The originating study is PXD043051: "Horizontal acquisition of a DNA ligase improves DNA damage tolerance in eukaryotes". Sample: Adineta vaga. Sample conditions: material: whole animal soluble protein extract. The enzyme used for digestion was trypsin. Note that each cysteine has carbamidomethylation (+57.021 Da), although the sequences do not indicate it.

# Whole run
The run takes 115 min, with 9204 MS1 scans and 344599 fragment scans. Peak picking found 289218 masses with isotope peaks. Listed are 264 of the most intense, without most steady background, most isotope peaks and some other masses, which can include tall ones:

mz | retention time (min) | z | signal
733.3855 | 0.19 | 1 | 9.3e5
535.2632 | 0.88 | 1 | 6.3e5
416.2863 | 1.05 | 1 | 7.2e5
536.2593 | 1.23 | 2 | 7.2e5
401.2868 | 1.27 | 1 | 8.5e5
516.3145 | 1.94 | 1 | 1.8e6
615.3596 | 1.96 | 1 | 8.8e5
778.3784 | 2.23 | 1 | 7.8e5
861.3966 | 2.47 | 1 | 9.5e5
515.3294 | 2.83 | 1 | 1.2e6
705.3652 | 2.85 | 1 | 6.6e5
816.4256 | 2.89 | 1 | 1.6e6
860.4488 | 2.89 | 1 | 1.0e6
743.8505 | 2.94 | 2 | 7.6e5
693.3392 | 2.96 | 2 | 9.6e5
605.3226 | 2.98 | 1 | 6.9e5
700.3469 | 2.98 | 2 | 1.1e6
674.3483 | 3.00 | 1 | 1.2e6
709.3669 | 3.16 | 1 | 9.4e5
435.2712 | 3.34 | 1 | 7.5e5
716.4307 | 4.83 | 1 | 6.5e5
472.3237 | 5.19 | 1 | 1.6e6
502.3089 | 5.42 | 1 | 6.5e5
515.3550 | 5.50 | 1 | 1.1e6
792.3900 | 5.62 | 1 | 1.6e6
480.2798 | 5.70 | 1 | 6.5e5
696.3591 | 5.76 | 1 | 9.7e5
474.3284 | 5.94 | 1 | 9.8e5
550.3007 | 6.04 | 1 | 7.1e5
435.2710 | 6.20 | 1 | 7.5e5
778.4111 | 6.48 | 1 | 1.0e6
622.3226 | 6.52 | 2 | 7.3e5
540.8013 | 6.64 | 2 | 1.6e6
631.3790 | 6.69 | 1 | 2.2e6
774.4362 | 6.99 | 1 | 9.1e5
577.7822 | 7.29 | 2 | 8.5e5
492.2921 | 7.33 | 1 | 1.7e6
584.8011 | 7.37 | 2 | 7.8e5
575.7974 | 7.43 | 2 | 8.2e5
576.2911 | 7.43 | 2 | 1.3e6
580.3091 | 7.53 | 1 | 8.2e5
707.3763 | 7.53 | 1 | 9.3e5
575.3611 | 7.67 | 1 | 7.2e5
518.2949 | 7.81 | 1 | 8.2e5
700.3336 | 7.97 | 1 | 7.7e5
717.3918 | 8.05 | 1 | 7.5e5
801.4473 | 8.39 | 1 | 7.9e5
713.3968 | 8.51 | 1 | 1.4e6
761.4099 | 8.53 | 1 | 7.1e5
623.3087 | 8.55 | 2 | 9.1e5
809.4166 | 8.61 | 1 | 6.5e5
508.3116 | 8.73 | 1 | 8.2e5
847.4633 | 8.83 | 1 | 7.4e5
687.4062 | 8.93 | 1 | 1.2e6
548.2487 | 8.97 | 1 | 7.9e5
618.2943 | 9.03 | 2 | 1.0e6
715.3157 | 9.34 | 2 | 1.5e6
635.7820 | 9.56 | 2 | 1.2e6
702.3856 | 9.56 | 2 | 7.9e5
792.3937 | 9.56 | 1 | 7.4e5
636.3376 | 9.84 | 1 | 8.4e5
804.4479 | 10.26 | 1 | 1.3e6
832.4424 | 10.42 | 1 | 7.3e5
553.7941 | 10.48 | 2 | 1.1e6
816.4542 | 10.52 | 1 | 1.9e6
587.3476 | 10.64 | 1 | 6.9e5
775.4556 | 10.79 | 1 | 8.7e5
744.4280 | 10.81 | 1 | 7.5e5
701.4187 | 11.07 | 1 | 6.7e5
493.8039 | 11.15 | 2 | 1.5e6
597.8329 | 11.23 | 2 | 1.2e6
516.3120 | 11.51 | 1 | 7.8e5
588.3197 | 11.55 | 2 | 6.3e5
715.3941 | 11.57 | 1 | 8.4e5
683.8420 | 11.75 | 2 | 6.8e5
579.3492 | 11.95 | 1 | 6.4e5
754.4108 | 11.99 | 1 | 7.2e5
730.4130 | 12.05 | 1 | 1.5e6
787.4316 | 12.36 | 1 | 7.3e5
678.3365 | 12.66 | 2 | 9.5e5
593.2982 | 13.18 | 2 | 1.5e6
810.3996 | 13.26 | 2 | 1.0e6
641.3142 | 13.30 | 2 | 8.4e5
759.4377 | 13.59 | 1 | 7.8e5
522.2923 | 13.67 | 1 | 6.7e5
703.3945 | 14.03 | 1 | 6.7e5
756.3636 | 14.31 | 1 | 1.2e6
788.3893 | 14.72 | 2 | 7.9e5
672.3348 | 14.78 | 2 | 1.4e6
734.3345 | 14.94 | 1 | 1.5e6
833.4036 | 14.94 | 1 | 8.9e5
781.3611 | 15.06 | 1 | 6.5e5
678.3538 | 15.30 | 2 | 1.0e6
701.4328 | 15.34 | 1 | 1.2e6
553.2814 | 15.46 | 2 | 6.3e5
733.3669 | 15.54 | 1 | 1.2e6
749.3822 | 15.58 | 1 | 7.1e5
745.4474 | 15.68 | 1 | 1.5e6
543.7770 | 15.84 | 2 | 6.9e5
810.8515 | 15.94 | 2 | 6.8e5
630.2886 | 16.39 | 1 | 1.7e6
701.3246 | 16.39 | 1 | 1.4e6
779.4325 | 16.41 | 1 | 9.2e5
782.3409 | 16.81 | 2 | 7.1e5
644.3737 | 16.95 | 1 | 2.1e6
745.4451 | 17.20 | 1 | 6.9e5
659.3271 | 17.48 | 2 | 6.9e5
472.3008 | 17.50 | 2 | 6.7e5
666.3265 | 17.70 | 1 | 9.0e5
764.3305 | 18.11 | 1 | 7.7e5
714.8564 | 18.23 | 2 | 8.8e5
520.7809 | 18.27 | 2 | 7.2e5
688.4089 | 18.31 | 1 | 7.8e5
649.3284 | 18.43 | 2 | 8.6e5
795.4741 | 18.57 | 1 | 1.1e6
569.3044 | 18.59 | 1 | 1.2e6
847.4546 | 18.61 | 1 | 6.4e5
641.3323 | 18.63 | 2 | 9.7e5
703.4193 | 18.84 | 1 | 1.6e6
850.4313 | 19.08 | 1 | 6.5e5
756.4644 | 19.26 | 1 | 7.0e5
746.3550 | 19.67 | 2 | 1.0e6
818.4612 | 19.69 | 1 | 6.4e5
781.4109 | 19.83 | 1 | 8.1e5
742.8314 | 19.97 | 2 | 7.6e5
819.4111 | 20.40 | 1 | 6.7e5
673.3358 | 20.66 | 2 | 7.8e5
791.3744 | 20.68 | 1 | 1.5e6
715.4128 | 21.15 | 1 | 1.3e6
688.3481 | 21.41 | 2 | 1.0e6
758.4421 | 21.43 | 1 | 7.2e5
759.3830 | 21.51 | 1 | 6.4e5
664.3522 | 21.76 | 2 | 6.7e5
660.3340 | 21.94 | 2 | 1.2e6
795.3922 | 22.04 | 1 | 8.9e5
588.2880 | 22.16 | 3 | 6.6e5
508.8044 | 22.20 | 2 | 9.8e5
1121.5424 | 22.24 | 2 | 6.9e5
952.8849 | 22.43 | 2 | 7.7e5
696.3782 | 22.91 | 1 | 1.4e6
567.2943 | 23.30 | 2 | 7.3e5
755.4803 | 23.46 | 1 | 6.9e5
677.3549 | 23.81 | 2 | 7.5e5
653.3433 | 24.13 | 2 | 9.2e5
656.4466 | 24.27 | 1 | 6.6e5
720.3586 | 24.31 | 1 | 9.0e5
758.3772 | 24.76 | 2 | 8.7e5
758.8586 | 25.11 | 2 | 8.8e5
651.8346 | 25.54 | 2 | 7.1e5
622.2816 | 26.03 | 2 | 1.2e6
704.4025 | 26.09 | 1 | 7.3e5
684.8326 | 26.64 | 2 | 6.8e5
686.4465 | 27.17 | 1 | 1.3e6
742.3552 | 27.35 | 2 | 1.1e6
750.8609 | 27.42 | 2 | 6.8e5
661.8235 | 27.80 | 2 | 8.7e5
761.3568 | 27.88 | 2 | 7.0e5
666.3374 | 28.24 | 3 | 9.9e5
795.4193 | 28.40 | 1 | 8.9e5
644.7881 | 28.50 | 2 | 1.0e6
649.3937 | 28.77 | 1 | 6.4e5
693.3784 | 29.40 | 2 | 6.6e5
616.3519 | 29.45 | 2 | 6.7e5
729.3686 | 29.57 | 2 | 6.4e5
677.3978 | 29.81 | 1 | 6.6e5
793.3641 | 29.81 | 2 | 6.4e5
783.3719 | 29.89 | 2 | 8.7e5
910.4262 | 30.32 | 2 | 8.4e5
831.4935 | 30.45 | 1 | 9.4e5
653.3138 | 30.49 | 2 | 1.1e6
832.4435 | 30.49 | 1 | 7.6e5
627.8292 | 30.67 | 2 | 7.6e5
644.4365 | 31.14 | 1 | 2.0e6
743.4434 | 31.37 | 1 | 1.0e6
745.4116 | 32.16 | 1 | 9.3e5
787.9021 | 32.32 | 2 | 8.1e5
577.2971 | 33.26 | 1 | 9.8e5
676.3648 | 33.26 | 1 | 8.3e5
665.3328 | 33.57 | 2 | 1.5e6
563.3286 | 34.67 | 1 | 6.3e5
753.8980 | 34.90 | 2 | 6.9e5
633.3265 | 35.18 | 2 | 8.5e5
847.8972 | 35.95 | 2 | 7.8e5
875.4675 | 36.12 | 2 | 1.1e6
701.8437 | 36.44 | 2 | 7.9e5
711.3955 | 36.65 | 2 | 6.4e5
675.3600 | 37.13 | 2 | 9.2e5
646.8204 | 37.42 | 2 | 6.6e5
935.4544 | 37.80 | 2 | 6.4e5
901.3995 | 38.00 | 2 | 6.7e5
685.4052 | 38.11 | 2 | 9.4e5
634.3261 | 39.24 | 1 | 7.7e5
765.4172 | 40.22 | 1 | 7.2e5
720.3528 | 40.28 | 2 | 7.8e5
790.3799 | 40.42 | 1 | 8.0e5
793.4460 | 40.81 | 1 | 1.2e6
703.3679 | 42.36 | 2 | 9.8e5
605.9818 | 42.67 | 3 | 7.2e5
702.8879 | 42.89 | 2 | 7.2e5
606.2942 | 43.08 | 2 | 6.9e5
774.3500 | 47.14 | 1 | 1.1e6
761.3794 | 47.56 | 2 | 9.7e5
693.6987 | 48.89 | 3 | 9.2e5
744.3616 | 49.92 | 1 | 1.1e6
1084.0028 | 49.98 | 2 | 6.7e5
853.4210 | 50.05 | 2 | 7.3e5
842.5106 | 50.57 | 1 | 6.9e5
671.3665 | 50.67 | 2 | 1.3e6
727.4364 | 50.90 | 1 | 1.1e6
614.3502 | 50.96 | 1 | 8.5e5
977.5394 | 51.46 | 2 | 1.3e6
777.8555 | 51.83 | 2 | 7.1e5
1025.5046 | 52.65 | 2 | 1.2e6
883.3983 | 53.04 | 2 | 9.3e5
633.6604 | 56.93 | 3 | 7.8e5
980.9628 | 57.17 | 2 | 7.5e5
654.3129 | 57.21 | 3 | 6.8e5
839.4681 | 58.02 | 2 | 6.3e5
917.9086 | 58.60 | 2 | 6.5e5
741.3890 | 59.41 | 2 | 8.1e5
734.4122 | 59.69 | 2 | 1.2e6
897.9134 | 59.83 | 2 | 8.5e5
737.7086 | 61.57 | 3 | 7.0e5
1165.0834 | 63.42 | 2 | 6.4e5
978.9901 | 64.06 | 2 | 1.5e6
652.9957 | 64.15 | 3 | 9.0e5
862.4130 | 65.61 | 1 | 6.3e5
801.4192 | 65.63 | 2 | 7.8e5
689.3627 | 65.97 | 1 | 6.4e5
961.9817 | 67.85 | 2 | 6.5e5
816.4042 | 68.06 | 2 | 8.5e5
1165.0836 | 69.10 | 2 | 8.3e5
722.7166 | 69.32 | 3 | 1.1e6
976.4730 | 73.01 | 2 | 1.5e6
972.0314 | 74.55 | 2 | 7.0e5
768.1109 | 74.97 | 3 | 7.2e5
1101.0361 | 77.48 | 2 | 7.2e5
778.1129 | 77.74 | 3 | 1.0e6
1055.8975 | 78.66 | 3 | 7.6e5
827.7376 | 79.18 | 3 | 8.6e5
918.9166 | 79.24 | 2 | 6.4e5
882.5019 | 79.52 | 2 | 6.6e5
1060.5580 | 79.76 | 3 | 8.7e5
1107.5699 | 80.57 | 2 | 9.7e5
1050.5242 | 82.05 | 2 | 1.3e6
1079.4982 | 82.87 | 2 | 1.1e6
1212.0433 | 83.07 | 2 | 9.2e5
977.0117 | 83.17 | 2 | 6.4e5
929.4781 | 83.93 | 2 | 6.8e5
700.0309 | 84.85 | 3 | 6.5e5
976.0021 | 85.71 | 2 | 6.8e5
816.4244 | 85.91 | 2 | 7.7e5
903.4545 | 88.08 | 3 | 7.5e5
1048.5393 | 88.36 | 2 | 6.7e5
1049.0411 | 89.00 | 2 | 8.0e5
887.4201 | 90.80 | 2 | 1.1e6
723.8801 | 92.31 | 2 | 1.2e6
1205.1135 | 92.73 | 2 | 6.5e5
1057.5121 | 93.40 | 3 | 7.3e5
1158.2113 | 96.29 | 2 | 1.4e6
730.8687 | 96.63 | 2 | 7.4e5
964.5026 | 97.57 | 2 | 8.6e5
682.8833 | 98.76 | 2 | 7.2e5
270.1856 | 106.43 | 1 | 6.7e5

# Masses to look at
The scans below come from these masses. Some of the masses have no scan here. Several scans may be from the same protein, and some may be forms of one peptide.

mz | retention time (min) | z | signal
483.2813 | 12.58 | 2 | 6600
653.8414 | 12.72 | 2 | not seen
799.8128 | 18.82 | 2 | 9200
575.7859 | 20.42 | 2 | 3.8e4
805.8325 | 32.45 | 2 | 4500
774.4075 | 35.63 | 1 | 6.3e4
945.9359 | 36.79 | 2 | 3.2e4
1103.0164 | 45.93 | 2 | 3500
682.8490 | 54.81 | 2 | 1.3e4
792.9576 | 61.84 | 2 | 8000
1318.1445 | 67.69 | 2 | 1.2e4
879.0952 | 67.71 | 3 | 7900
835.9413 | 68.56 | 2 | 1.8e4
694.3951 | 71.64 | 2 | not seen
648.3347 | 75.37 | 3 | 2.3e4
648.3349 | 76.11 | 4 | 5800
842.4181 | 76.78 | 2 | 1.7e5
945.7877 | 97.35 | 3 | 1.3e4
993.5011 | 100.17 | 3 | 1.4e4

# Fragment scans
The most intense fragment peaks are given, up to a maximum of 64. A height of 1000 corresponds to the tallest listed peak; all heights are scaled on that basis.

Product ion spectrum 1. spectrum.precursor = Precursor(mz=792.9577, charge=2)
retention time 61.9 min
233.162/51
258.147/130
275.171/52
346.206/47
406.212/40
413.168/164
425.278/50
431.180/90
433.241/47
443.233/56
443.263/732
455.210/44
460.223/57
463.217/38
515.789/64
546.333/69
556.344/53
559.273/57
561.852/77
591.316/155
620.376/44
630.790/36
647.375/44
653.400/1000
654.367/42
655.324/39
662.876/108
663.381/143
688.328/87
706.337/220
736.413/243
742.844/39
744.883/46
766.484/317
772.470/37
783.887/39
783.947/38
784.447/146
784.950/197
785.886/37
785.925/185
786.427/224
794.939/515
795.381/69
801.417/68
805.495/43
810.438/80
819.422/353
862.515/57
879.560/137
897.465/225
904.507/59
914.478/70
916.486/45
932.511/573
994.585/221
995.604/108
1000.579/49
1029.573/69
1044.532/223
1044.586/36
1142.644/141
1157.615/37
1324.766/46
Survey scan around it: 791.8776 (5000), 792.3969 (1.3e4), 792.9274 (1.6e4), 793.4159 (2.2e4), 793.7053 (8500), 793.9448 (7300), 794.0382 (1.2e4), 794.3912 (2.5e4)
Peptide candidates:
1. LFSDKDIIPLPAQK (weak, 50%)
2. LFSDKDLIPLPAQK (weak, 50%)
I/L variants: identical fragment masses.
From: Ferrochelatase (BJG266_LOCUS9011, A0A813XHD8, Adineta steineri)
Annotated peaks (best match):
m/z 233.162: a2
m/z 258.147: y2-NH3
m/z 275.171: y2
m/z 346.206: y3
m/z 443.263: y4
m/z 463.217: b4
m/z 556.344: y5
m/z 561.852: y10++
m/z 591.316: b5
m/z 653.400: y6
m/z 654.367: y12-NH3++
m/z 662.876: y12++
m/z 663.381: y12++ iso1
m/z 688.328: b6-H2O
m/z 706.337: b6
m/z 736.413: y13++
m/z 766.484: y7
m/z 783.947: precursor-H2O++
m/z 784.447: precursor-NH3++
m/z 784.950: precursor-NH3++ iso1
m/z 801.417: b7-H2O
m/z 819.422: b7
m/z 879.560: y8
m/z 904.507: a8
m/z 932.511: b8
m/z 994.585: y9
m/z 1029.573: b9
m/z 1142.644: b10
m/z 1324.766: y12

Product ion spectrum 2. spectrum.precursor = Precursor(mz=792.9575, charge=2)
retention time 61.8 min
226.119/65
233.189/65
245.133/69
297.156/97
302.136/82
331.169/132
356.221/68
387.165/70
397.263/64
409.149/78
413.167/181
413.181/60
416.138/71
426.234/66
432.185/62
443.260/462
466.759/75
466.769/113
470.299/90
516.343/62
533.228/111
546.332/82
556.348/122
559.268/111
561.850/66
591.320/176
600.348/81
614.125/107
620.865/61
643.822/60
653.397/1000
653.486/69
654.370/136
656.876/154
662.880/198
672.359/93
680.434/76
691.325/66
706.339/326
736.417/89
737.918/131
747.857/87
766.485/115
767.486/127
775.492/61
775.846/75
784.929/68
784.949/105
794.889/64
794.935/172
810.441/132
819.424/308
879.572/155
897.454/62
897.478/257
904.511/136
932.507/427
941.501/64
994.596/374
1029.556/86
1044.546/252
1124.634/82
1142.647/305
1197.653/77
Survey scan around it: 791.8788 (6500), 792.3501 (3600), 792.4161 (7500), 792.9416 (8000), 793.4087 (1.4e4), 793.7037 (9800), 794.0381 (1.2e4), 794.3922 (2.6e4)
Peptide candidates:
1. LFSDKDIIPLPAQK (weak, 50%)
2. LFSDKDLIPLPAQK (weak, 50%)
I/L variants: identical fragment masses.
From: Ferrochelatase (BJG266_LOCUS9011, A0A813XHD8, Adineta steineri)
Annotated peaks (best match):
m/z 297.156: int PAQ
m/z 426.234: y4-NH3
m/z 443.260: y4
m/z 466.759: b8++
m/z 470.299: int KDII
m/z 556.348: y5
m/z 561.850: y10++
m/z 591.320: b5
m/z 653.397: y6
m/z 654.370: y12-NH3++
m/z 662.880: y12++
m/z 706.339: b6
m/z 736.417: y13++
m/z 766.485: y7
m/z 819.424: b7
m/z 879.572: y8
m/z 904.511: a8
m/z 932.507: b8
m/z 994.596: y9
m/z 1029.556: b9
m/z 1124.634: b10-H2O
m/z 1142.647: b10

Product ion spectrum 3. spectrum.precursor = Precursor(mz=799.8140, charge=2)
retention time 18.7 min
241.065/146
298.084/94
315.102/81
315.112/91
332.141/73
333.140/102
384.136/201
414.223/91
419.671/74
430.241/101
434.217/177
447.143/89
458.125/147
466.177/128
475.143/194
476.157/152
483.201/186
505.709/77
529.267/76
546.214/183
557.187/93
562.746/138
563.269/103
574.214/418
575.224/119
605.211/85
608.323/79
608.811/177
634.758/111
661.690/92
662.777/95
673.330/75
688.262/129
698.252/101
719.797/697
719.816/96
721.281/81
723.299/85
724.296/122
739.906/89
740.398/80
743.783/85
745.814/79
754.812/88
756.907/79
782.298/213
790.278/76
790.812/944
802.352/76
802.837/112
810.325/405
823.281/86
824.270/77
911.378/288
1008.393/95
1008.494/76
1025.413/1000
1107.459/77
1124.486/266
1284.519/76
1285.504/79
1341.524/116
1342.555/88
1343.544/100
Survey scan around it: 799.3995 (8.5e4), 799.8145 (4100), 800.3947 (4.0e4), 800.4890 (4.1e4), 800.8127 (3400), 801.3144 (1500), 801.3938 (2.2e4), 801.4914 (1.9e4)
Peptide candidates:
1. CPGCTNVSCEQMR (very strong, 99%)
From: Ferrochelatase (BJG266_LOCUS9011, A0A813XHD8, Adineta steineri)
Annotated peaks:
m/z 315.112: b3
m/z 434.217: y3
m/z 475.143: b4
m/z 562.746: y9++
m/z 563.269: y4
m/z 719.797: y12++
m/z 723.299: y5
m/z 790.812: precursor-H2O++
m/z 810.325: y6
m/z 1107.459: y9-NH3
m/z 1124.486: y9
m/z 1284.519: y10
m/z 1341.524: y11

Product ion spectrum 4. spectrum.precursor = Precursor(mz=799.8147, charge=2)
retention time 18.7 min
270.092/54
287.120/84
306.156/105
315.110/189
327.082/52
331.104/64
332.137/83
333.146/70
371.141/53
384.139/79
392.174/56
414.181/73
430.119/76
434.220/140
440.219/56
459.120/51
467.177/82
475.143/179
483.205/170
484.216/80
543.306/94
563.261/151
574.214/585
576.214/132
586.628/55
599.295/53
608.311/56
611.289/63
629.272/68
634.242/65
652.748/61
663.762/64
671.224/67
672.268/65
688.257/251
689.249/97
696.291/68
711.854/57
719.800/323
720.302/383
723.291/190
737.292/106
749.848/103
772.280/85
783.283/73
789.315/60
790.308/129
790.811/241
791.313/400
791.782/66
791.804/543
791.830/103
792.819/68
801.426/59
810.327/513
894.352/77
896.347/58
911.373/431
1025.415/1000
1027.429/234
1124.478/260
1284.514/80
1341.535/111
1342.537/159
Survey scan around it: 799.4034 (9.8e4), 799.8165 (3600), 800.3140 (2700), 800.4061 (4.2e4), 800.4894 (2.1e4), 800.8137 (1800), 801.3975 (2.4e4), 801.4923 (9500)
Same precursor as scan 3 and at about the same time. The peaks in common include scan 3's y3, y4, y5, y6, y9, y10, y11 and y12++.
Peptide candidates:
1. CPGCTNVSCEQMR (very strong, 99%)
From: Ferrochelatase (BJG266_LOCUS9011, A0A813XHD8, Adineta steineri)
Annotated peaks:
m/z 287.120: a3
m/z 306.156: y2
m/z 315.110: b3
m/z 434.220: y3
m/z 475.143: b4
m/z 563.261: y4
m/z 629.272: int PGCTNV
m/z 634.242: y10-NH3++
m/z 719.800: y12++
m/z 720.302: y12++ iso1
m/z 723.291: y5
m/z 772.280: b7-NH3
m/z 789.315: b7
m/z 790.811: precursor-H2O++
m/z 791.313: precursor-NH3++
m/z 810.327: y6
m/z 1124.478: y9
m/z 1284.514: y10
m/z 1341.535: y11
m/z 1342.537: y11 iso1

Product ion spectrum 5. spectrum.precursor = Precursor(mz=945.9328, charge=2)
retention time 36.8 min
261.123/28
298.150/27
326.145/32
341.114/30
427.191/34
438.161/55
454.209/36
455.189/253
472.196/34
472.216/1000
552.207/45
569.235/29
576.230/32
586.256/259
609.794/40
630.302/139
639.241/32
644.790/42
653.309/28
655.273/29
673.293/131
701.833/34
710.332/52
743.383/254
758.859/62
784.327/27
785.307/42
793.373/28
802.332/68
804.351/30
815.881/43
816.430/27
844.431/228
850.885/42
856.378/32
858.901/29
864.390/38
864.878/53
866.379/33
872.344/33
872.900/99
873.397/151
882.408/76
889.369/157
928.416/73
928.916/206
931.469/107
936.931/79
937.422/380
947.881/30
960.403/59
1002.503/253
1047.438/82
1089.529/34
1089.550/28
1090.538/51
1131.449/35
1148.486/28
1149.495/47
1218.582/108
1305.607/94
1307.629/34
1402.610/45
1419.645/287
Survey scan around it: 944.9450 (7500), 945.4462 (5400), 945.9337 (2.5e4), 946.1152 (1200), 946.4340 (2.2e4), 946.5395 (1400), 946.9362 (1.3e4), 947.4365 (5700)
Peptide candidates: no confident match

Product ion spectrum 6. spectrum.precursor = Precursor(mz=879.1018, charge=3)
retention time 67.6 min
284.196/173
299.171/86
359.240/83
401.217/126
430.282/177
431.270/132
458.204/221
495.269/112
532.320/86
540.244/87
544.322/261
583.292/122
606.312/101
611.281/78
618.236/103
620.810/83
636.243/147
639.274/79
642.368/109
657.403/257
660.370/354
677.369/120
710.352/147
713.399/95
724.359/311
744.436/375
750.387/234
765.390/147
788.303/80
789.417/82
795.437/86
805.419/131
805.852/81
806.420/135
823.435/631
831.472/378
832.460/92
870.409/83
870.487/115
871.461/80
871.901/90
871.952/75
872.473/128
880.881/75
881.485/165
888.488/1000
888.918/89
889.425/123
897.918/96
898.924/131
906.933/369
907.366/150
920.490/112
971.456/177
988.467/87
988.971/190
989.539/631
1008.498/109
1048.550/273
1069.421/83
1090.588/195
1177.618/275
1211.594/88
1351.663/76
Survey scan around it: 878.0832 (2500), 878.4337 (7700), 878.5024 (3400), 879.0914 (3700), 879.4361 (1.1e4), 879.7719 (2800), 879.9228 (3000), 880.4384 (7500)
Peptide candidates:
1. VIAFTQYPQYSCSTTGSSLNAIAR (very strong, 99%)
From: Ferrochelatase (BJG266_LOCUS9011, A0A813XHD8, Adineta steineri)
Annotated peaks:
m/z 284.196: b3
m/z 299.171: int LNA
m/z 359.240: y3
m/z 430.282: y4
m/z 431.270: b4
m/z 495.269: y10++
m/z 532.320: b5
m/z 540.244: int FTQY
m/z 544.322: y5
m/z 636.243: int PQYSC
m/z 642.368: b6-H2O
m/z 657.403: y6
m/z 660.370: b6
m/z 744.436: y7
m/z 795.437: a7
m/z 805.419: b7-H2O
m/z 806.420: b7-NH3
m/z 823.435: b7
m/z 831.472: y8
m/z 870.487: y9-H2O
m/z 871.461: y9-NH3
m/z 888.488: y9
m/z 897.918: y17-H2O++
m/z 906.933: y17++
m/z 920.490: b8
m/z 988.467: y18++
m/z 988.971: y18++ iso1
m/z 989.539: y10
m/z 1048.550: b9
m/z 1090.588: y11
m/z 1177.618: y12
m/z 1211.594: b10

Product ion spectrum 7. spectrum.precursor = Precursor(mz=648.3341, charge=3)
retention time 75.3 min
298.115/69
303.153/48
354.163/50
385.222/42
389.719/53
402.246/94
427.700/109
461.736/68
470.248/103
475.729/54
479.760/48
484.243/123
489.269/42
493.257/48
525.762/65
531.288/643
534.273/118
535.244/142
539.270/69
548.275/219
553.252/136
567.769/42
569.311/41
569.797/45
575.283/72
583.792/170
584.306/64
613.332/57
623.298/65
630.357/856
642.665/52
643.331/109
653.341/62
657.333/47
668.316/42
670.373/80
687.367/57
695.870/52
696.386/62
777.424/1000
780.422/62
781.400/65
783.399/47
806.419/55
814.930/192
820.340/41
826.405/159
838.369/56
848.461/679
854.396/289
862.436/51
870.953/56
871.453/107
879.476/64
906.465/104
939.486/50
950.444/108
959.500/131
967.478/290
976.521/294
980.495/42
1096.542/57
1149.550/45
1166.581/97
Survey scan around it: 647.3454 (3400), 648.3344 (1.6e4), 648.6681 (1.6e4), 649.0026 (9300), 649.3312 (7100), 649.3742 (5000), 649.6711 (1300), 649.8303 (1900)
Peptide candidates:
1. WQTHPGFIQAFVENIR (very strong, 99%)
From: Ferrochelatase (BJG266_LOCUS9011, A0A813XHD8, Adineta steineri)
Annotated peaks:
m/z 298.115: b2-NH3
m/z 354.163: b6++
m/z 385.222: y3-NH3
m/z 402.246: y3
m/z 427.700: b7++
m/z 475.729: b8-NH3++
m/z 479.760: y8-H2O++
m/z 484.243: b8++
m/z 531.288: y4
m/z 535.244: b4-H2O
m/z 539.270: b9-H2O++
m/z 548.275: b9++
m/z 553.252: b4
m/z 575.283: b10-NH3++
m/z 583.792: b10++
m/z 613.332: y5-NH3
m/z 630.357: y5
m/z 642.665: precursor-NH3+++
m/z 687.367: y12-NH3++
m/z 695.870: y12++
m/z 777.424: y6
m/z 806.419: y14-NH3++
m/z 814.930: y14++
m/z 826.405: a7
m/z 848.461: y7
m/z 854.396: b7
m/z 939.486: a8
m/z 950.444: b8-NH3
m/z 959.500: y8-NH3
m/z 967.478: b8
m/z 976.521: y8
m/z 1149.550: b10-NH3
m/z 1166.581: b10

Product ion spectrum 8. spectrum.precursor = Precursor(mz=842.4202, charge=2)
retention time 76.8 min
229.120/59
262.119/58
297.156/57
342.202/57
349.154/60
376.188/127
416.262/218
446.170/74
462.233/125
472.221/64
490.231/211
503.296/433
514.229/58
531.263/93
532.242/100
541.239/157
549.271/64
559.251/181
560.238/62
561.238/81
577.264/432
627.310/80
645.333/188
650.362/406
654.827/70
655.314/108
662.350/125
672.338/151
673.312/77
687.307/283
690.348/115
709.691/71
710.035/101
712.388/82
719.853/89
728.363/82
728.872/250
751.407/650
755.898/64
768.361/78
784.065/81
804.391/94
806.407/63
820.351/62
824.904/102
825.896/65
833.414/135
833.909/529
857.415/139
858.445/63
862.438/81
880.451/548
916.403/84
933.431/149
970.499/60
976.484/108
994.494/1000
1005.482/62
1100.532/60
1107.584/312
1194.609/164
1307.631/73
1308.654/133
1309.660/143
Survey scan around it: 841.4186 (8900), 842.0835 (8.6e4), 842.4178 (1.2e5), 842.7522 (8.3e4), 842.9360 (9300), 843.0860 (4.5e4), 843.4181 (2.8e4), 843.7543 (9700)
Peptide candidates:
1. IDFNSLNETFSLQR (very strong, 99%)
From: UBC core domain-containing protein (EDS130_LOCUS21408, A0A816FRF7, Adineta ricciae)
Annotated peaks:
m/z 229.120: b2
m/z 262.119: int FN
m/z 376.188: b3
m/z 416.262: y3
m/z 462.233: a4
m/z 472.221: b4-H2O
m/z 490.231: b4
m/z 503.296: y4
m/z 549.271: a5
m/z 559.251: b5-H2O
m/z 560.238: b5-NH3
m/z 577.264: b5
m/z 650.362: y5
m/z 654.827: y11++
m/z 662.350: a6
m/z 672.338: b6-H2O
m/z 673.312: b6-NH3
m/z 690.348: b6
m/z 719.853: y12-NH3++
m/z 728.363: y12++
m/z 751.407: y6
m/z 804.391: b7
m/z 833.414: precursor-H2O++
m/z 833.909: precursor-NH3++
m/z 862.438: y7-H2O
m/z 880.451: y7
m/z 916.403: b8-NH3
m/z 933.431: b8
m/z 976.484: y8-H2O
m/z 994.494: y8
m/z 1107.584: y9
m/z 1194.609: y10
m/z 1308.654: y11
m/z 1309.660: y11 iso1

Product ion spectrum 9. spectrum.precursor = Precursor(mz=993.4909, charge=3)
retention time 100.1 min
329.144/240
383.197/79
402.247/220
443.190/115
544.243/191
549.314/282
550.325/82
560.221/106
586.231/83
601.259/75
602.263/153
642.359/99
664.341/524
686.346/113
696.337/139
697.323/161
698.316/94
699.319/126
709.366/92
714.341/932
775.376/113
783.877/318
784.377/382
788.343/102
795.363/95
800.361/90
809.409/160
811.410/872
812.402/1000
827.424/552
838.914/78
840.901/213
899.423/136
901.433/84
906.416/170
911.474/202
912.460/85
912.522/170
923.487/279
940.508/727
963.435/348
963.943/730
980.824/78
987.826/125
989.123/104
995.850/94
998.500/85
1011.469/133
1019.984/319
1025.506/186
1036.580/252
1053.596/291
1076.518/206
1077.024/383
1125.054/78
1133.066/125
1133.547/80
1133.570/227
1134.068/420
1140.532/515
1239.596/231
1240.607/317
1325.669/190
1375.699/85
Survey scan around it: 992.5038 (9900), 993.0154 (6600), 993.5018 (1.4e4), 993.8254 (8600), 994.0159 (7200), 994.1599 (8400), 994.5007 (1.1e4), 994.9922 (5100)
Peptide candidates:
1. S(+27.99)QVNTGVLLLNMGGPETVDDVFDFLNR (weak, 45%)
2. SQVNT(+27.99)GVLLLNMGGPETVDDVFDFLNR (very weak, 35%)
Localization is not certain.
From: Ferrochelatase (BJG266_LOCUS9011, A0A813XHD8, Adineta steineri)
Annotated peaks (best match):
m/z 402.247: y3
m/z 549.314: y4
m/z 664.341: y5
m/z 686.346: a7
m/z 696.337: b7-H2O
m/z 697.323: b7-NH3
m/z 714.341: b7
m/z 783.877: y13++
m/z 784.377: y13++ iso1
m/z 809.409: b8-H2O
m/z 811.410: y6
m/z 827.424: b8
m/z 840.901: y15++
m/z 906.416: y16++
m/z 912.460: y25+++
m/z 923.487: b9-NH3
m/z 940.508: b9
m/z 963.435: y17++
m/z 963.943: y17++ iso1
m/z 987.826: precursor-NH3+++
m/z 1011.469: y18-NH3++
m/z 1019.984: y18++
m/z 1025.506: y8
m/z 1036.580: b10-NH3
m/z 1053.596: b10
m/z 1076.518: y19++
m/z 1077.024: y19++ iso1
m/z 1133.066: y20++
m/z 1133.570: y20++ iso1
m/z 1134.068: y20++ iso2
m/z 1140.532: y9
m/z 1239.596: y10
m/z 1240.607: y10 iso1

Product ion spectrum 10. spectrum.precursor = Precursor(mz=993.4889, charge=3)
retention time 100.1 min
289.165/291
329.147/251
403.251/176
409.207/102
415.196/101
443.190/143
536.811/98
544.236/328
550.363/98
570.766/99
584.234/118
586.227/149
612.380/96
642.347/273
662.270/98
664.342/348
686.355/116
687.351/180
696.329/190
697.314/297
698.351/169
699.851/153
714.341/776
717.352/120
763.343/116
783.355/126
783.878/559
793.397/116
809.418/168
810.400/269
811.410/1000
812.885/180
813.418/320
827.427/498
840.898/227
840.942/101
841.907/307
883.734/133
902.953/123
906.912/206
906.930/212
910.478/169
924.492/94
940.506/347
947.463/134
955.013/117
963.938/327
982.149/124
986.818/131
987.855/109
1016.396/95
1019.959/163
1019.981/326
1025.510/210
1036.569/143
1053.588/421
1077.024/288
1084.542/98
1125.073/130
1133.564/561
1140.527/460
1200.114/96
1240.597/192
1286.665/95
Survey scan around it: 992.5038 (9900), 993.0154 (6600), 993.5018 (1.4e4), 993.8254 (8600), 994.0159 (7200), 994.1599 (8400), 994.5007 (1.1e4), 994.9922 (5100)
Peptide candidates:
1. S(+27.99)QVNTGVLLLNMGGPETVDDVFDFLNR (very weak, 20%)
2. SQVNT(+27.99)GVLLLNMGGPETVDDVFDFLNR (very weak, 15%)
Localization is not certain.
From: Ferrochelatase (BJG266_LOCUS9011, A0A813XHD8, Adineta steineri), if the peptide is right
Annotated peaks (best match):
m/z 289.165: y2
m/z 570.766: y9++
m/z 664.342: y5
m/z 696.329: b7-H2O
m/z 697.314: b7-NH3
m/z 714.341: b7
m/z 783.878: y13++
m/z 793.397: y6-H2O
m/z 809.418: b8-H2O
m/z 810.400: b8-NH3
m/z 811.410: y6
m/z 827.427: b8
m/z 840.898: y15++
m/z 910.478: y7
m/z 940.506: b9
m/z 1019.981: y18++
m/z 1025.510: y8
m/z 1036.569: b10-NH3
m/z 1053.588: b10
m/z 1140.527: y9

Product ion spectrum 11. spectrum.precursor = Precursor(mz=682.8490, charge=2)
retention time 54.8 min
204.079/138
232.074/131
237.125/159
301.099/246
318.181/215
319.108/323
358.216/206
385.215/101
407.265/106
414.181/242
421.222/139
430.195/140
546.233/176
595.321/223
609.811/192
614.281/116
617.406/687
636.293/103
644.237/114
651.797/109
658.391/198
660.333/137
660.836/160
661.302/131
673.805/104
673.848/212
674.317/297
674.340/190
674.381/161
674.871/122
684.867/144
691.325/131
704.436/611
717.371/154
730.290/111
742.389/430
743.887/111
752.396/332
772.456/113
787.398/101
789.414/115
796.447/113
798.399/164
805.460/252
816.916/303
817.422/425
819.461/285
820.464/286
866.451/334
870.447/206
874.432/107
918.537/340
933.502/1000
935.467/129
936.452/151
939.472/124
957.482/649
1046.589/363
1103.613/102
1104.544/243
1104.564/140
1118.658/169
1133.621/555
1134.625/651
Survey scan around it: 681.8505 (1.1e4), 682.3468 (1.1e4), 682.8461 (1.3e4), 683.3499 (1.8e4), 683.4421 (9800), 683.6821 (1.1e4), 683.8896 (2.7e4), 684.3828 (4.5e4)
Peptide candidates:
1. CASLNDSPLFIK (very strong, 99%)
From: a variant or close relative of Ferrochelatase (BJG266_LOCUS9011, A0A813XHD8, Adineta steineri)
Annotated peaks:
m/z 204.079: a2
m/z 232.074: b2
m/z 301.099: b3-H2O
m/z 319.108: b3
m/z 407.265: y3
m/z 414.181: b4-H2O
m/z 430.195: int SLND
m/z 546.233: b5
m/z 617.406: y5
m/z 644.237: b6-NH3
m/z 673.848: precursor-H2O++
m/z 674.340: precursor-NH3++
m/z 704.436: y6
m/z 730.290: b7-H2O
m/z 819.461: y7
m/z 820.464: y7 iso1
m/z 933.502: y8
m/z 1046.589: y9
m/z 1133.621: y10
m/z 1134.625: y10 iso1

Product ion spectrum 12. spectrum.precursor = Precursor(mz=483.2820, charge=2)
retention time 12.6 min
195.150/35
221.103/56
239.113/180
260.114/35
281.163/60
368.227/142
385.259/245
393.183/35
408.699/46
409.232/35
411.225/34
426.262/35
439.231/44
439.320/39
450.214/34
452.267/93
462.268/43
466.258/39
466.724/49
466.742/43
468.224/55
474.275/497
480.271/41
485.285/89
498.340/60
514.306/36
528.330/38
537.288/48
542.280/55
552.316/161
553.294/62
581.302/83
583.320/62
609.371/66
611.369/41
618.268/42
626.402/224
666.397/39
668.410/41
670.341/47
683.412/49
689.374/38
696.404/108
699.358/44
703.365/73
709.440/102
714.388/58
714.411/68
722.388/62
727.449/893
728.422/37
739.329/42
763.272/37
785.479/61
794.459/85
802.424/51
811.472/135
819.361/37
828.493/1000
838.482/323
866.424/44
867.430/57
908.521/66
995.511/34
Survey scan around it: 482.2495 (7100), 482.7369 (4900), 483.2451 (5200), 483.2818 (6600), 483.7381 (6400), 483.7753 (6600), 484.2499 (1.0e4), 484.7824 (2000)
Peptide candidates:
1. HTTQLPLR (very strong, 99%)
From: Ferrochelatase (BJG266_LOCUS9011, A0A813XHD8, Adineta steineri)
Annotated peaks:
m/z 221.103: b2-H2O
m/z 239.113: b2
m/z 368.227: y3-NH3
m/z 385.259: y3
m/z 450.214: b4-H2O
m/z 468.224: b4
m/z 474.275: precursor-H2O++
m/z 498.340: y4
m/z 581.302: b5
m/z 609.371: y5-NH3
m/z 626.402: y5
m/z 709.440: y6-H2O
m/z 727.449: y6
m/z 811.472: y7-NH3
m/z 828.493: y7

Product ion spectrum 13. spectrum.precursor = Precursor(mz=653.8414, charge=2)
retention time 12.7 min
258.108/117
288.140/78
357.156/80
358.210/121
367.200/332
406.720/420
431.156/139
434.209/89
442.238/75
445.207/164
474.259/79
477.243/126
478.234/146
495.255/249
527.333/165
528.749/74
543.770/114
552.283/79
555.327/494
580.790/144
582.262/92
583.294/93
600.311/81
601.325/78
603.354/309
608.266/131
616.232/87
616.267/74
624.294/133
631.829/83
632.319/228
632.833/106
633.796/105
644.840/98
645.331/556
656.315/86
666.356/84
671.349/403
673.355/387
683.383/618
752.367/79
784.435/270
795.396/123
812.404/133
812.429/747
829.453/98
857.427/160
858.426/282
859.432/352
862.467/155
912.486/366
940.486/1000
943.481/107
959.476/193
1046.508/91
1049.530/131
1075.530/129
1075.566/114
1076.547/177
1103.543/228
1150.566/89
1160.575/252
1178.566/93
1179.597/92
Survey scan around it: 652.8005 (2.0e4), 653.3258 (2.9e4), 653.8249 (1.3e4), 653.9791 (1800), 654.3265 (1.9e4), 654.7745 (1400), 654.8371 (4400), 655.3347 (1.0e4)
Peptide candidates:
1. RTPSIQEQYGK (very strong, 99%)
From: Ferrochelatase (BJG266_LOCUS9011, A0A813XHD8, Adineta steineri)
Annotated peaks:
m/z 258.108: int QE
m/z 367.200: y3
m/z 406.720: b7++
m/z 442.238: b4
m/z 478.234: y4-NH3
m/z 495.255: y4
m/z 527.333: a5
m/z 543.770: b9-NH3++
m/z 552.283: b9++
m/z 555.327: b5
m/z 580.790: b10++
m/z 624.294: y5
m/z 644.840: precursor-H2O++
m/z 645.331: precursor-NH3++
m/z 666.356: b6-NH3
m/z 683.383: b6
m/z 752.367: y6
m/z 784.435: a7
m/z 795.396: b7-NH3
m/z 812.429: b7
m/z 940.486: b8
m/z 1049.530: y9
m/z 1103.543: b9
m/z 1150.566: y10
m/z 1160.575: b10
Looks chimeric with: GDSSTWAQNNPK, charge 2, m/z 652.80; its peaks: y3 358.210, y5 600.311, y6 671.349, y7 857.427

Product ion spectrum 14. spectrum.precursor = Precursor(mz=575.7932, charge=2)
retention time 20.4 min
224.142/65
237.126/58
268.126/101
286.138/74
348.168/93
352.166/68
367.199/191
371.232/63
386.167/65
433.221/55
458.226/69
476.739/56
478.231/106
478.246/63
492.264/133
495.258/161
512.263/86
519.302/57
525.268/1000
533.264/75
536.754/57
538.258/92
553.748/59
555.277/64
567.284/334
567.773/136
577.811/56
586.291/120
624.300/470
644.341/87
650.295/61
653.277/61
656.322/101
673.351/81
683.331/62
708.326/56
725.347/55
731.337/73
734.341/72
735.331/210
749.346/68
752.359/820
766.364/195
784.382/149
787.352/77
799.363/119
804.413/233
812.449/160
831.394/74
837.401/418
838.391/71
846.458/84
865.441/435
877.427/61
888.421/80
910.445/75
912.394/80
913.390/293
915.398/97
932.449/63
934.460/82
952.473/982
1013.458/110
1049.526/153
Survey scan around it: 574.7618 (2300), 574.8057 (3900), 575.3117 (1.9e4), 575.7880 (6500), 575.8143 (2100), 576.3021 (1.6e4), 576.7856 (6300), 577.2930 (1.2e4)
Against scan 13, this peptide measures about 156.10 Da lighter. The peaks in common include that scan's y3, y4, y5, y6 and y9. Shifted by that mass: scan 13's b4 to 286.138 (b3 here), b7 to 656.322 (b6 here), b8 to 784.382 (b7 here).
Peptide candidates:
1. TPSIQEQYGK (very strong, 99%)
From: Ferrochelatase (BJG266_LOCUS9011, A0A813XHD8, Adineta steineri)
Annotated peaks:
m/z 268.126: b3-H2O
m/z 286.138: b3
m/z 367.199: y3
m/z 386.167: int QEQ
m/z 433.221: y7++
m/z 458.226: int SIQE
m/z 476.739: y8++
m/z 478.231: y4-NH3
m/z 495.258: y4
m/z 525.268: y9++
m/z 555.277: int PSIQE
m/z 567.284: precursor-NH3++
m/z 624.300: y5
m/z 656.322: b6
m/z 683.331: int PSIQEQ
m/z 734.341: y6-H2O
m/z 735.331: y6-NH3
m/z 752.359: y6
m/z 766.364: b7-H2O
m/z 784.382: b7
m/z 865.441: y7
m/z 934.460: y8-H2O
m/z 952.473: y8
m/z 1049.526: y9

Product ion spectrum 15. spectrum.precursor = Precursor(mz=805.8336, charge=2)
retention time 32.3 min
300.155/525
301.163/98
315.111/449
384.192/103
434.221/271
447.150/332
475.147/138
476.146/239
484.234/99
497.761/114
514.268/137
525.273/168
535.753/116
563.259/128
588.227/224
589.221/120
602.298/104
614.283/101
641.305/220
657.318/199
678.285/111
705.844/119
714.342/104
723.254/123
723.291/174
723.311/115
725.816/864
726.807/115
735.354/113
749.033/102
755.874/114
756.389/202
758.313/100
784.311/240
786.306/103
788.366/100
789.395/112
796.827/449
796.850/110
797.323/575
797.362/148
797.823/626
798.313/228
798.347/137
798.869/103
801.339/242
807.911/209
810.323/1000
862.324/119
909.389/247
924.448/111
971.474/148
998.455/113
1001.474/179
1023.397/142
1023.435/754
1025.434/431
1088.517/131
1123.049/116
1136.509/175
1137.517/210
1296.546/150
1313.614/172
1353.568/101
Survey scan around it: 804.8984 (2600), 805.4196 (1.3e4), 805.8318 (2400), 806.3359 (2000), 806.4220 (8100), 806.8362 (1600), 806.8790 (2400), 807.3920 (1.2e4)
Peptide candidates:
1. CPGCINVSCEQMR (very strong, 99%)
From: a variant or close relative of Ferrochelatase (BJG266_LOCUS9011, A0A813XHD8, Adineta steineri)
Annotated peaks:
m/z 315.111: b3
m/z 434.221: y3
m/z 447.150: a4
m/z 475.147: b4
m/z 563.259: y4
m/z 588.227: b5
m/z 641.305: int PGCINV
m/z 723.291: y5
m/z 725.816: y12++
m/z 784.311: b7-NH3
m/z 796.827: precursor-H2O++
m/z 797.323: precursor-NH3++
m/z 797.823: precursor-NH3++ iso1
m/z 801.339: b7
m/z 810.323: y6
m/z 909.389: y7
m/z 1023.435: y8
m/z 1136.509: y9
m/z 1137.517: y9 iso1
m/z 1296.546: y10
m/z 1353.568: y11

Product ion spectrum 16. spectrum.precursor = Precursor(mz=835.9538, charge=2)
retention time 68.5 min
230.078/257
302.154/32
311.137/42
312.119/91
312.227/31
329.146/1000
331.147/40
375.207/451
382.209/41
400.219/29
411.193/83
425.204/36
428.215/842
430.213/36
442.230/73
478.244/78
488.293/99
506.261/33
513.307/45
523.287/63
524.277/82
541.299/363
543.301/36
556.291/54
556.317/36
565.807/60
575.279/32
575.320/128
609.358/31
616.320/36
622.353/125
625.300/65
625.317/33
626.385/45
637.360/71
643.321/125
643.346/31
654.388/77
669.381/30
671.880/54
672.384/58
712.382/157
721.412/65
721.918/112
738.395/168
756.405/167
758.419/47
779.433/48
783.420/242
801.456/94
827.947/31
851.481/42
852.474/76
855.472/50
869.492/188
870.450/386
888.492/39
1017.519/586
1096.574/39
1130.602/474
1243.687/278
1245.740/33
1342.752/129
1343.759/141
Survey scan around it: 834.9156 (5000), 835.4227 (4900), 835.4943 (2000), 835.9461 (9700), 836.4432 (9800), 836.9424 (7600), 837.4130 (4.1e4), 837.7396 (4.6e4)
Peptide candidates:
1. NDVVILFSAHSLPMK (very strong, 99%)
From: Ferrochelatase (BJG266_LOCUS9011, A0A813XHD8, Adineta steineri)
Annotated peaks:
m/z 230.078: b2
m/z 311.137: b3-H2O
m/z 312.119: b3-NH3
m/z 312.227: int VVI
m/z 329.146: b3
m/z 375.207: y3
m/z 400.219: a4
m/z 411.193: b4-NH3
m/z 428.215: b4
m/z 488.293: y4
m/z 513.307: a5
m/z 523.287: b5-H2O
m/z 524.277: b5-NH3
m/z 541.299: b5
m/z 565.807: y10++
m/z 575.320: y5
m/z 622.353: y11++
m/z 626.385: a6
m/z 637.360: b6-NH3
m/z 654.388: b6
m/z 671.880: y12++
m/z 672.384: y12++ iso1
m/z 712.382: y6
m/z 721.412: y13++
m/z 721.918: y13++ iso1
m/z 783.420: y7
m/z 801.456: b7
m/z 870.450: y8
m/z 888.492: b8
m/z 1017.519: y9
m/z 1096.574: b10
m/z 1130.602: y10
m/z 1243.687: y11
m/z 1342.752: y12
m/z 1343.759: y12 iso1

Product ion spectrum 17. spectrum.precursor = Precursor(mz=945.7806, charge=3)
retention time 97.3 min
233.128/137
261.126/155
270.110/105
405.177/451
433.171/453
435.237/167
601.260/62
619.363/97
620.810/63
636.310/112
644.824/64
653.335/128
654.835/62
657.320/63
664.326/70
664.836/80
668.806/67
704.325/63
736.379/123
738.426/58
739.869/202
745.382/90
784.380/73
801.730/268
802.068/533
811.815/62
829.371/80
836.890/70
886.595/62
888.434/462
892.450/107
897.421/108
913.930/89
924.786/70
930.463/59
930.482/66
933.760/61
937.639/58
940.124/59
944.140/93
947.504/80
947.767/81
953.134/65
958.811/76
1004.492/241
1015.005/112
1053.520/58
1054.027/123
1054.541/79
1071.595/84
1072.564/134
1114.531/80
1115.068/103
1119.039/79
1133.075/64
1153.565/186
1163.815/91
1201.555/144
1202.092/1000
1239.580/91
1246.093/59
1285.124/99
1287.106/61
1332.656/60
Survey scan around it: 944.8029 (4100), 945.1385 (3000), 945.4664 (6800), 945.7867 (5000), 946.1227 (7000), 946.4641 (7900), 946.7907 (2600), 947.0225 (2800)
Peptide candidates:
1. GDPYPAEVAATVHAVMTS(+27.99)LNFSNPYR (very weak, 15%)
2. GDPYPAEVAATVHAVMT(+27.99)SLNFSNPYR (very weak, 15%)
3. GDPYPAEVAAT(+27.99)VHAVMTSLNFSNPYR (very weak, 5%)
Localization is not certain.
From: Ferrochelatase (BJG266_LOCUS9011, A0A813XHD8, Adineta steineri), if the peptide is right
Annotated peaks (best match):
m/z 270.110: b3
m/z 405.177: a4
m/z 433.171: b4
m/z 435.237: y3
m/z 601.260: b6
m/z 636.310: y5
m/z 657.320: int PYPAEV
m/z 739.869: b15++
m/z 829.371: b8
m/z 888.434: y24+++
m/z 897.421: y7
m/z 1053.520: y19++
m/z 1054.027: y19++ iso1
m/z 1153.565: y21++
m/z 1202.092: y22++

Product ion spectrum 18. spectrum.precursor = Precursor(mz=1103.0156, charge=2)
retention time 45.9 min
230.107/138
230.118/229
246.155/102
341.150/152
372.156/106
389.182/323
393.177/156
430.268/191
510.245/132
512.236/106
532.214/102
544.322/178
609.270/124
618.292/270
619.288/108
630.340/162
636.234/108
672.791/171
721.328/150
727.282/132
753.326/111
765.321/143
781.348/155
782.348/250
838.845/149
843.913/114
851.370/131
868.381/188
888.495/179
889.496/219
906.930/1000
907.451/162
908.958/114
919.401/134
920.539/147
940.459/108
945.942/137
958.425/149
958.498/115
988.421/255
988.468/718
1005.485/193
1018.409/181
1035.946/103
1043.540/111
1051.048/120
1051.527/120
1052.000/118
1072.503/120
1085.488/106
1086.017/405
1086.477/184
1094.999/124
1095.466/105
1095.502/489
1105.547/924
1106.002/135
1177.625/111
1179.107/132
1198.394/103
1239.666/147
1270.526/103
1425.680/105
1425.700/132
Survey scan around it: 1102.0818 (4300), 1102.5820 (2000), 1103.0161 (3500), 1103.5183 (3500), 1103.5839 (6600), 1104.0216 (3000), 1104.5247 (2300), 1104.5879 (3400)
Compared with scan 6, this peptide measures about 430.27 Da lighter. Recurring here: that scan's y5, y9, y12, y17++ and y18++. Shifted by that mass: that scan's b7 to 393.177 (b3 here), b9 to 618.292 (b5 here).
Peptide candidates:
1. TQYPQYSCSTTGSSLNAIAR (strong, 90%)
From: Ferrochelatase (BJG266_LOCUS9011, A0A813XHD8, Adineta steineri)
Annotated peaks:
m/z 246.155: y2
m/z 389.182: int QYP
m/z 393.177: b3
m/z 544.322: y5
m/z 618.292: b5
m/z 781.348: b6
m/z 851.370: b7-NH3
m/z 868.381: b7
m/z 888.495: y9
m/z 906.930: y17++
m/z 988.468: y18++
m/z 1177.625: y12

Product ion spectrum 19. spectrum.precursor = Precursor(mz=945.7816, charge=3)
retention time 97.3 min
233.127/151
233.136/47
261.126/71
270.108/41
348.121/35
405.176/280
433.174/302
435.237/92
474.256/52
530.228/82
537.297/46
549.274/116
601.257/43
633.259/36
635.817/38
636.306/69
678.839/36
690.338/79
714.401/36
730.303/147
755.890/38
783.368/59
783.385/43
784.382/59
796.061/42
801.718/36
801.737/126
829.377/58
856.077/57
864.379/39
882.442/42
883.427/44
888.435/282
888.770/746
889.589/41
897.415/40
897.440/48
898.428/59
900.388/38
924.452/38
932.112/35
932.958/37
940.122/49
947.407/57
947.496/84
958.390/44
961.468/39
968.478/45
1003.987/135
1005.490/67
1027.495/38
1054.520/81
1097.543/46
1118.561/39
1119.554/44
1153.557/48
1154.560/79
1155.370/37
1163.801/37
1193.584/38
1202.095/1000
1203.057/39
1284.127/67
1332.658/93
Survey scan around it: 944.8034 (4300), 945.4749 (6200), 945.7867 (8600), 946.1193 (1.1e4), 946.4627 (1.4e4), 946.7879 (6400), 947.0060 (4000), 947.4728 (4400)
Peptide candidates:
1. GDPYPAEVAATVHAVMT(+27.99)SLNFSNPYR (moderate, 75%)
From: Ferrochelatase (BJG266_LOCUS9011, A0A813XHD8, Adineta steineri), if the peptide is right
Annotated peaks:
m/z 233.127: int PY-CO
m/z 261.126: int PY
m/z 270.108: b3
m/z 348.121: int MT(+27.99)S
m/z 405.176: a4
m/z 433.174: b4
m/z 435.237: y3
m/z 530.228: b5
m/z 549.274: y4
m/z 601.257: b6
m/z 636.306: y5
m/z 690.338: b14++
m/z 730.303: b7
m/z 783.385: y6
m/z 829.377: b8
m/z 882.442: y15++
m/z 888.435: y24+++
m/z 888.770: y24+++ iso1
m/z 897.415: y7
m/z 924.452: y16-NH3++
m/z 932.958: y16++
m/z 940.122: precursor-NH3+++
m/z 968.478: y17++
m/z 1003.987: y18++
m/z 1097.543: y9
m/z 1153.557: y21++
m/z 1193.584: y22-NH3++
m/z 1202.095: y22++

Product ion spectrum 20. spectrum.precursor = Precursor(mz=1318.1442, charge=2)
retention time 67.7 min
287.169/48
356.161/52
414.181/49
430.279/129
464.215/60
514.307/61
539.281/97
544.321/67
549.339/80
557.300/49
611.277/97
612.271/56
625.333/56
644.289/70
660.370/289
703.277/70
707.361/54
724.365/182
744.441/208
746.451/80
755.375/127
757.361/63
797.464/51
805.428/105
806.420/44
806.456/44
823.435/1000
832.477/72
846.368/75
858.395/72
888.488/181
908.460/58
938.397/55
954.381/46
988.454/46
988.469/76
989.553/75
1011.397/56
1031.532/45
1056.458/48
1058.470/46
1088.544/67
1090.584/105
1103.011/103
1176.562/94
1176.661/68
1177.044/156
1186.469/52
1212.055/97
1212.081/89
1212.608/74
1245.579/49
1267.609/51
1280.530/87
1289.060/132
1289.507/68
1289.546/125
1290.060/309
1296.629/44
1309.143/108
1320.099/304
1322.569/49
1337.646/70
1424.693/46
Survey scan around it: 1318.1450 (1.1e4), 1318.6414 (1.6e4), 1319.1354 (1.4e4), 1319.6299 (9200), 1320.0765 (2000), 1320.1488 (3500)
Same neutral mass as scan 6, in a different charge state and at about the same time. Recurring here: that scan's b7, y4, y5, y7, y9, y10, y11 and y18++.
Peptide candidates:
1. VIAFTQYPQYSCSTTGSSLNAIAR (very strong, 99%)
From: Ferrochelatase (BJG266_LOCUS9011, A0A813XHD8, Adineta steineri)
Annotated peaks:
m/z 430.279: y4
m/z 514.307: b5-H2O
m/z 544.321: y5
m/z 660.370: b6
m/z 744.441: y7
m/z 805.428: b7-H2O
m/z 806.420: b7-NH3
m/z 823.435: b7
m/z 858.395: y16++
m/z 888.488: y9
m/z 988.469: y18++
m/z 989.553: y10
m/z 1031.532: b9-NH3
m/z 1090.584: y11
m/z 1103.011: y20++
m/z 1176.562: y21++
m/z 1212.081: y22++
m/z 1309.143: precursor-H2O++
m/z 1337.646: y13
m/z 1424.693: y14

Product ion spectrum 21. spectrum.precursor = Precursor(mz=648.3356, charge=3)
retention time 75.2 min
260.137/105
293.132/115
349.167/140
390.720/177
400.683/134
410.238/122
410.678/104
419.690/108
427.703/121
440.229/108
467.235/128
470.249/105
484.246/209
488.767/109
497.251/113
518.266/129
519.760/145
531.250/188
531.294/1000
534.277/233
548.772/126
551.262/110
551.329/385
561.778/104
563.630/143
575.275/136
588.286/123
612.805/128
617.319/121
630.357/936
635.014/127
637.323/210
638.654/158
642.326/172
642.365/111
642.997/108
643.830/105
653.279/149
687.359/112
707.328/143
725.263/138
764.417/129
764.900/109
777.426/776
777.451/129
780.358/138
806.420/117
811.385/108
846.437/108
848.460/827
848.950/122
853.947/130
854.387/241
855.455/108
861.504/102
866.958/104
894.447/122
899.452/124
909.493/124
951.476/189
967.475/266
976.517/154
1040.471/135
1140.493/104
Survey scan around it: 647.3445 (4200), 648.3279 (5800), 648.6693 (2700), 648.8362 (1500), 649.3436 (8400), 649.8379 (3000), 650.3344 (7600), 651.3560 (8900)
Same precursor as scan 7 and at about the same time. Recurring here: that scan's b7++, b8, b8++, y4, y5, y6, y7 and y8.
Peptide candidates:
1. WQTHPGFIQAFVENIR (very strong, 99%)
From: Ferrochelatase (BJG266_LOCUS9011, A0A813XHD8, Adineta steineri)
Annotated peaks:
m/z 427.703: b7++
m/z 484.246: b8++
m/z 488.767: y8++
m/z 531.294: y4
m/z 575.275: b10-NH3++
m/z 630.357: y5
m/z 642.326: precursor-H2O+++
m/z 687.359: y12-NH3++
m/z 707.328: b6
m/z 764.417: y13++
m/z 777.426: y6
m/z 806.420: y14-NH3++
m/z 848.460: y7
m/z 854.387: b7
m/z 967.475: b8
m/z 976.517: y8

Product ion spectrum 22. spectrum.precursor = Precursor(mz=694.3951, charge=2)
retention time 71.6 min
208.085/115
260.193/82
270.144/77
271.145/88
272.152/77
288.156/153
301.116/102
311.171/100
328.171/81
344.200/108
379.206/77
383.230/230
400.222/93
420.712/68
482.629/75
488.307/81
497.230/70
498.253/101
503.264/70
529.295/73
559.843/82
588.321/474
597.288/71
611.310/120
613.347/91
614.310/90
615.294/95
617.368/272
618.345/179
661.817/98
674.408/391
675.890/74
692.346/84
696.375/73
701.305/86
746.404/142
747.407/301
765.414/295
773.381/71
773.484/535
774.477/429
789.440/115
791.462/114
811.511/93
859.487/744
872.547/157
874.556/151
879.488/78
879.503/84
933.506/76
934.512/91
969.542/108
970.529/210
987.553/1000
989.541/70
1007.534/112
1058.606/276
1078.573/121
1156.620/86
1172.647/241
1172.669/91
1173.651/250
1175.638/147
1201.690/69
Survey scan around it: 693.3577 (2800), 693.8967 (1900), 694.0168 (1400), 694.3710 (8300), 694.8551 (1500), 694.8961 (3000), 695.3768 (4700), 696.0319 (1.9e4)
Peptide candidates:
1. SVTLQLESIIER (very strong, 98%)
From: UBC core domain-containing protein (EDS130_LOCUS21408, A0A816FRF7, Adineta ricciae)
Annotated peaks:
m/z 270.144: b3-H2O
m/z 288.156: b3
m/z 383.230: b4-H2O
m/z 400.222: y3-NH3
m/z 529.295: b5
m/z 617.368: y5
m/z 746.404: y6
m/z 859.487: y7
m/z 969.542: y8-H2O
m/z 970.529: y8-NH3
m/z 987.553: y8
m/z 1201.690: y10
Looks chimeric with: TINADVVTEALLK, charge 2, m/z 693.90; its peaks: y6 674.408, y7 773.484, y8 872.547, y10 1058.606

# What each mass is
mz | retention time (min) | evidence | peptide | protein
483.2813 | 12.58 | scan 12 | HTTQLPLR | Ferrochelatase (A0A813XHD8)
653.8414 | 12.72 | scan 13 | RTPSIQEQYGK | Ferrochelatase (A0A813XHD8)
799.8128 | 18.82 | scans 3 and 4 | CPGCTNVSCEQMR | Ferrochelatase (A0A813XHD8)
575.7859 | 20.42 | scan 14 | TPSIQEQYGK | Ferrochelatase (A0A813XHD8)
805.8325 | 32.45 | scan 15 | CPGCINVSCEQMR | a variant or close relative of Ferrochelatase (A0A813XHD8)
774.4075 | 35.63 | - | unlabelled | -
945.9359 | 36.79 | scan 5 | unlabelled | -
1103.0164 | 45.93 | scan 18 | TQYPQYSCSTTGSSLNAIAR | Ferrochelatase (A0A813XHD8)
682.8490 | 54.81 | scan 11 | CASLNDSPLFIK | a variant or close relative of Ferrochelatase (A0A813XHD8)
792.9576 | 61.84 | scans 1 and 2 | LFSDKDIIPLPAQK (I or L uncertain) | Ferrochelatase (A0A813XHD8)
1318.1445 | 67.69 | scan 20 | VIAFTQYPQYSCSTTGSSLNAIAR | Ferrochelatase (A0A813XHD8)
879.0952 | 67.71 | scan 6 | VIAFTQYPQYSCSTTGSSLNAIAR | Ferrochelatase (A0A813XHD8)
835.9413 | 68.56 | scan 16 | NDVVILFSAHSLPMK | Ferrochelatase (A0A813XHD8)
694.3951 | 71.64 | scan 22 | SVTLQLESIIER | UBC core domain-containing protein (A0A816FRF7)
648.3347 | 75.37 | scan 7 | WQTHPGFIQAFVENIR | Ferrochelatase (A0A813XHD8)
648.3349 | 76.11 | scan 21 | WQTHPGFIQAFVENIR | Ferrochelatase (A0A813XHD8)
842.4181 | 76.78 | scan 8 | IDFNSLNETFSLQR | UBC core domain-containing protein (A0A816FRF7)
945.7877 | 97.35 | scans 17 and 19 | GDPYPAEVAATVHAVMT(+27.99)SLNFSNPYR (uncertain) | Ferrochelatase (A0A813XHD8), if the peptide is right
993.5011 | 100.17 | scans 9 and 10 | S(+27.99)QVNTGVLLLNMGGPETVDDVFDFLNR (site uncertain) | Ferrochelatase (A0A813XHD8)

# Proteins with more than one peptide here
- Scans 1, 2, 3, 4, 6, 7, 9, 11, 12, 13, 14, 15, 16, 18, 20 and 21: 12 peptides of Ferrochelatase (BJG266_LOCUS9011, A0A813XHD8, Adineta steineri) or of its close relatives. Scans 10, 17 and 19 may belong here too.
- Scans 8 and 22: 2 peptides of UBC core domain-containing protein (EDS130_LOCUS21408, A0A816FRF7, Adineta ricciae). These scans cover residues 95-106 and 369-382 of its 407 residues.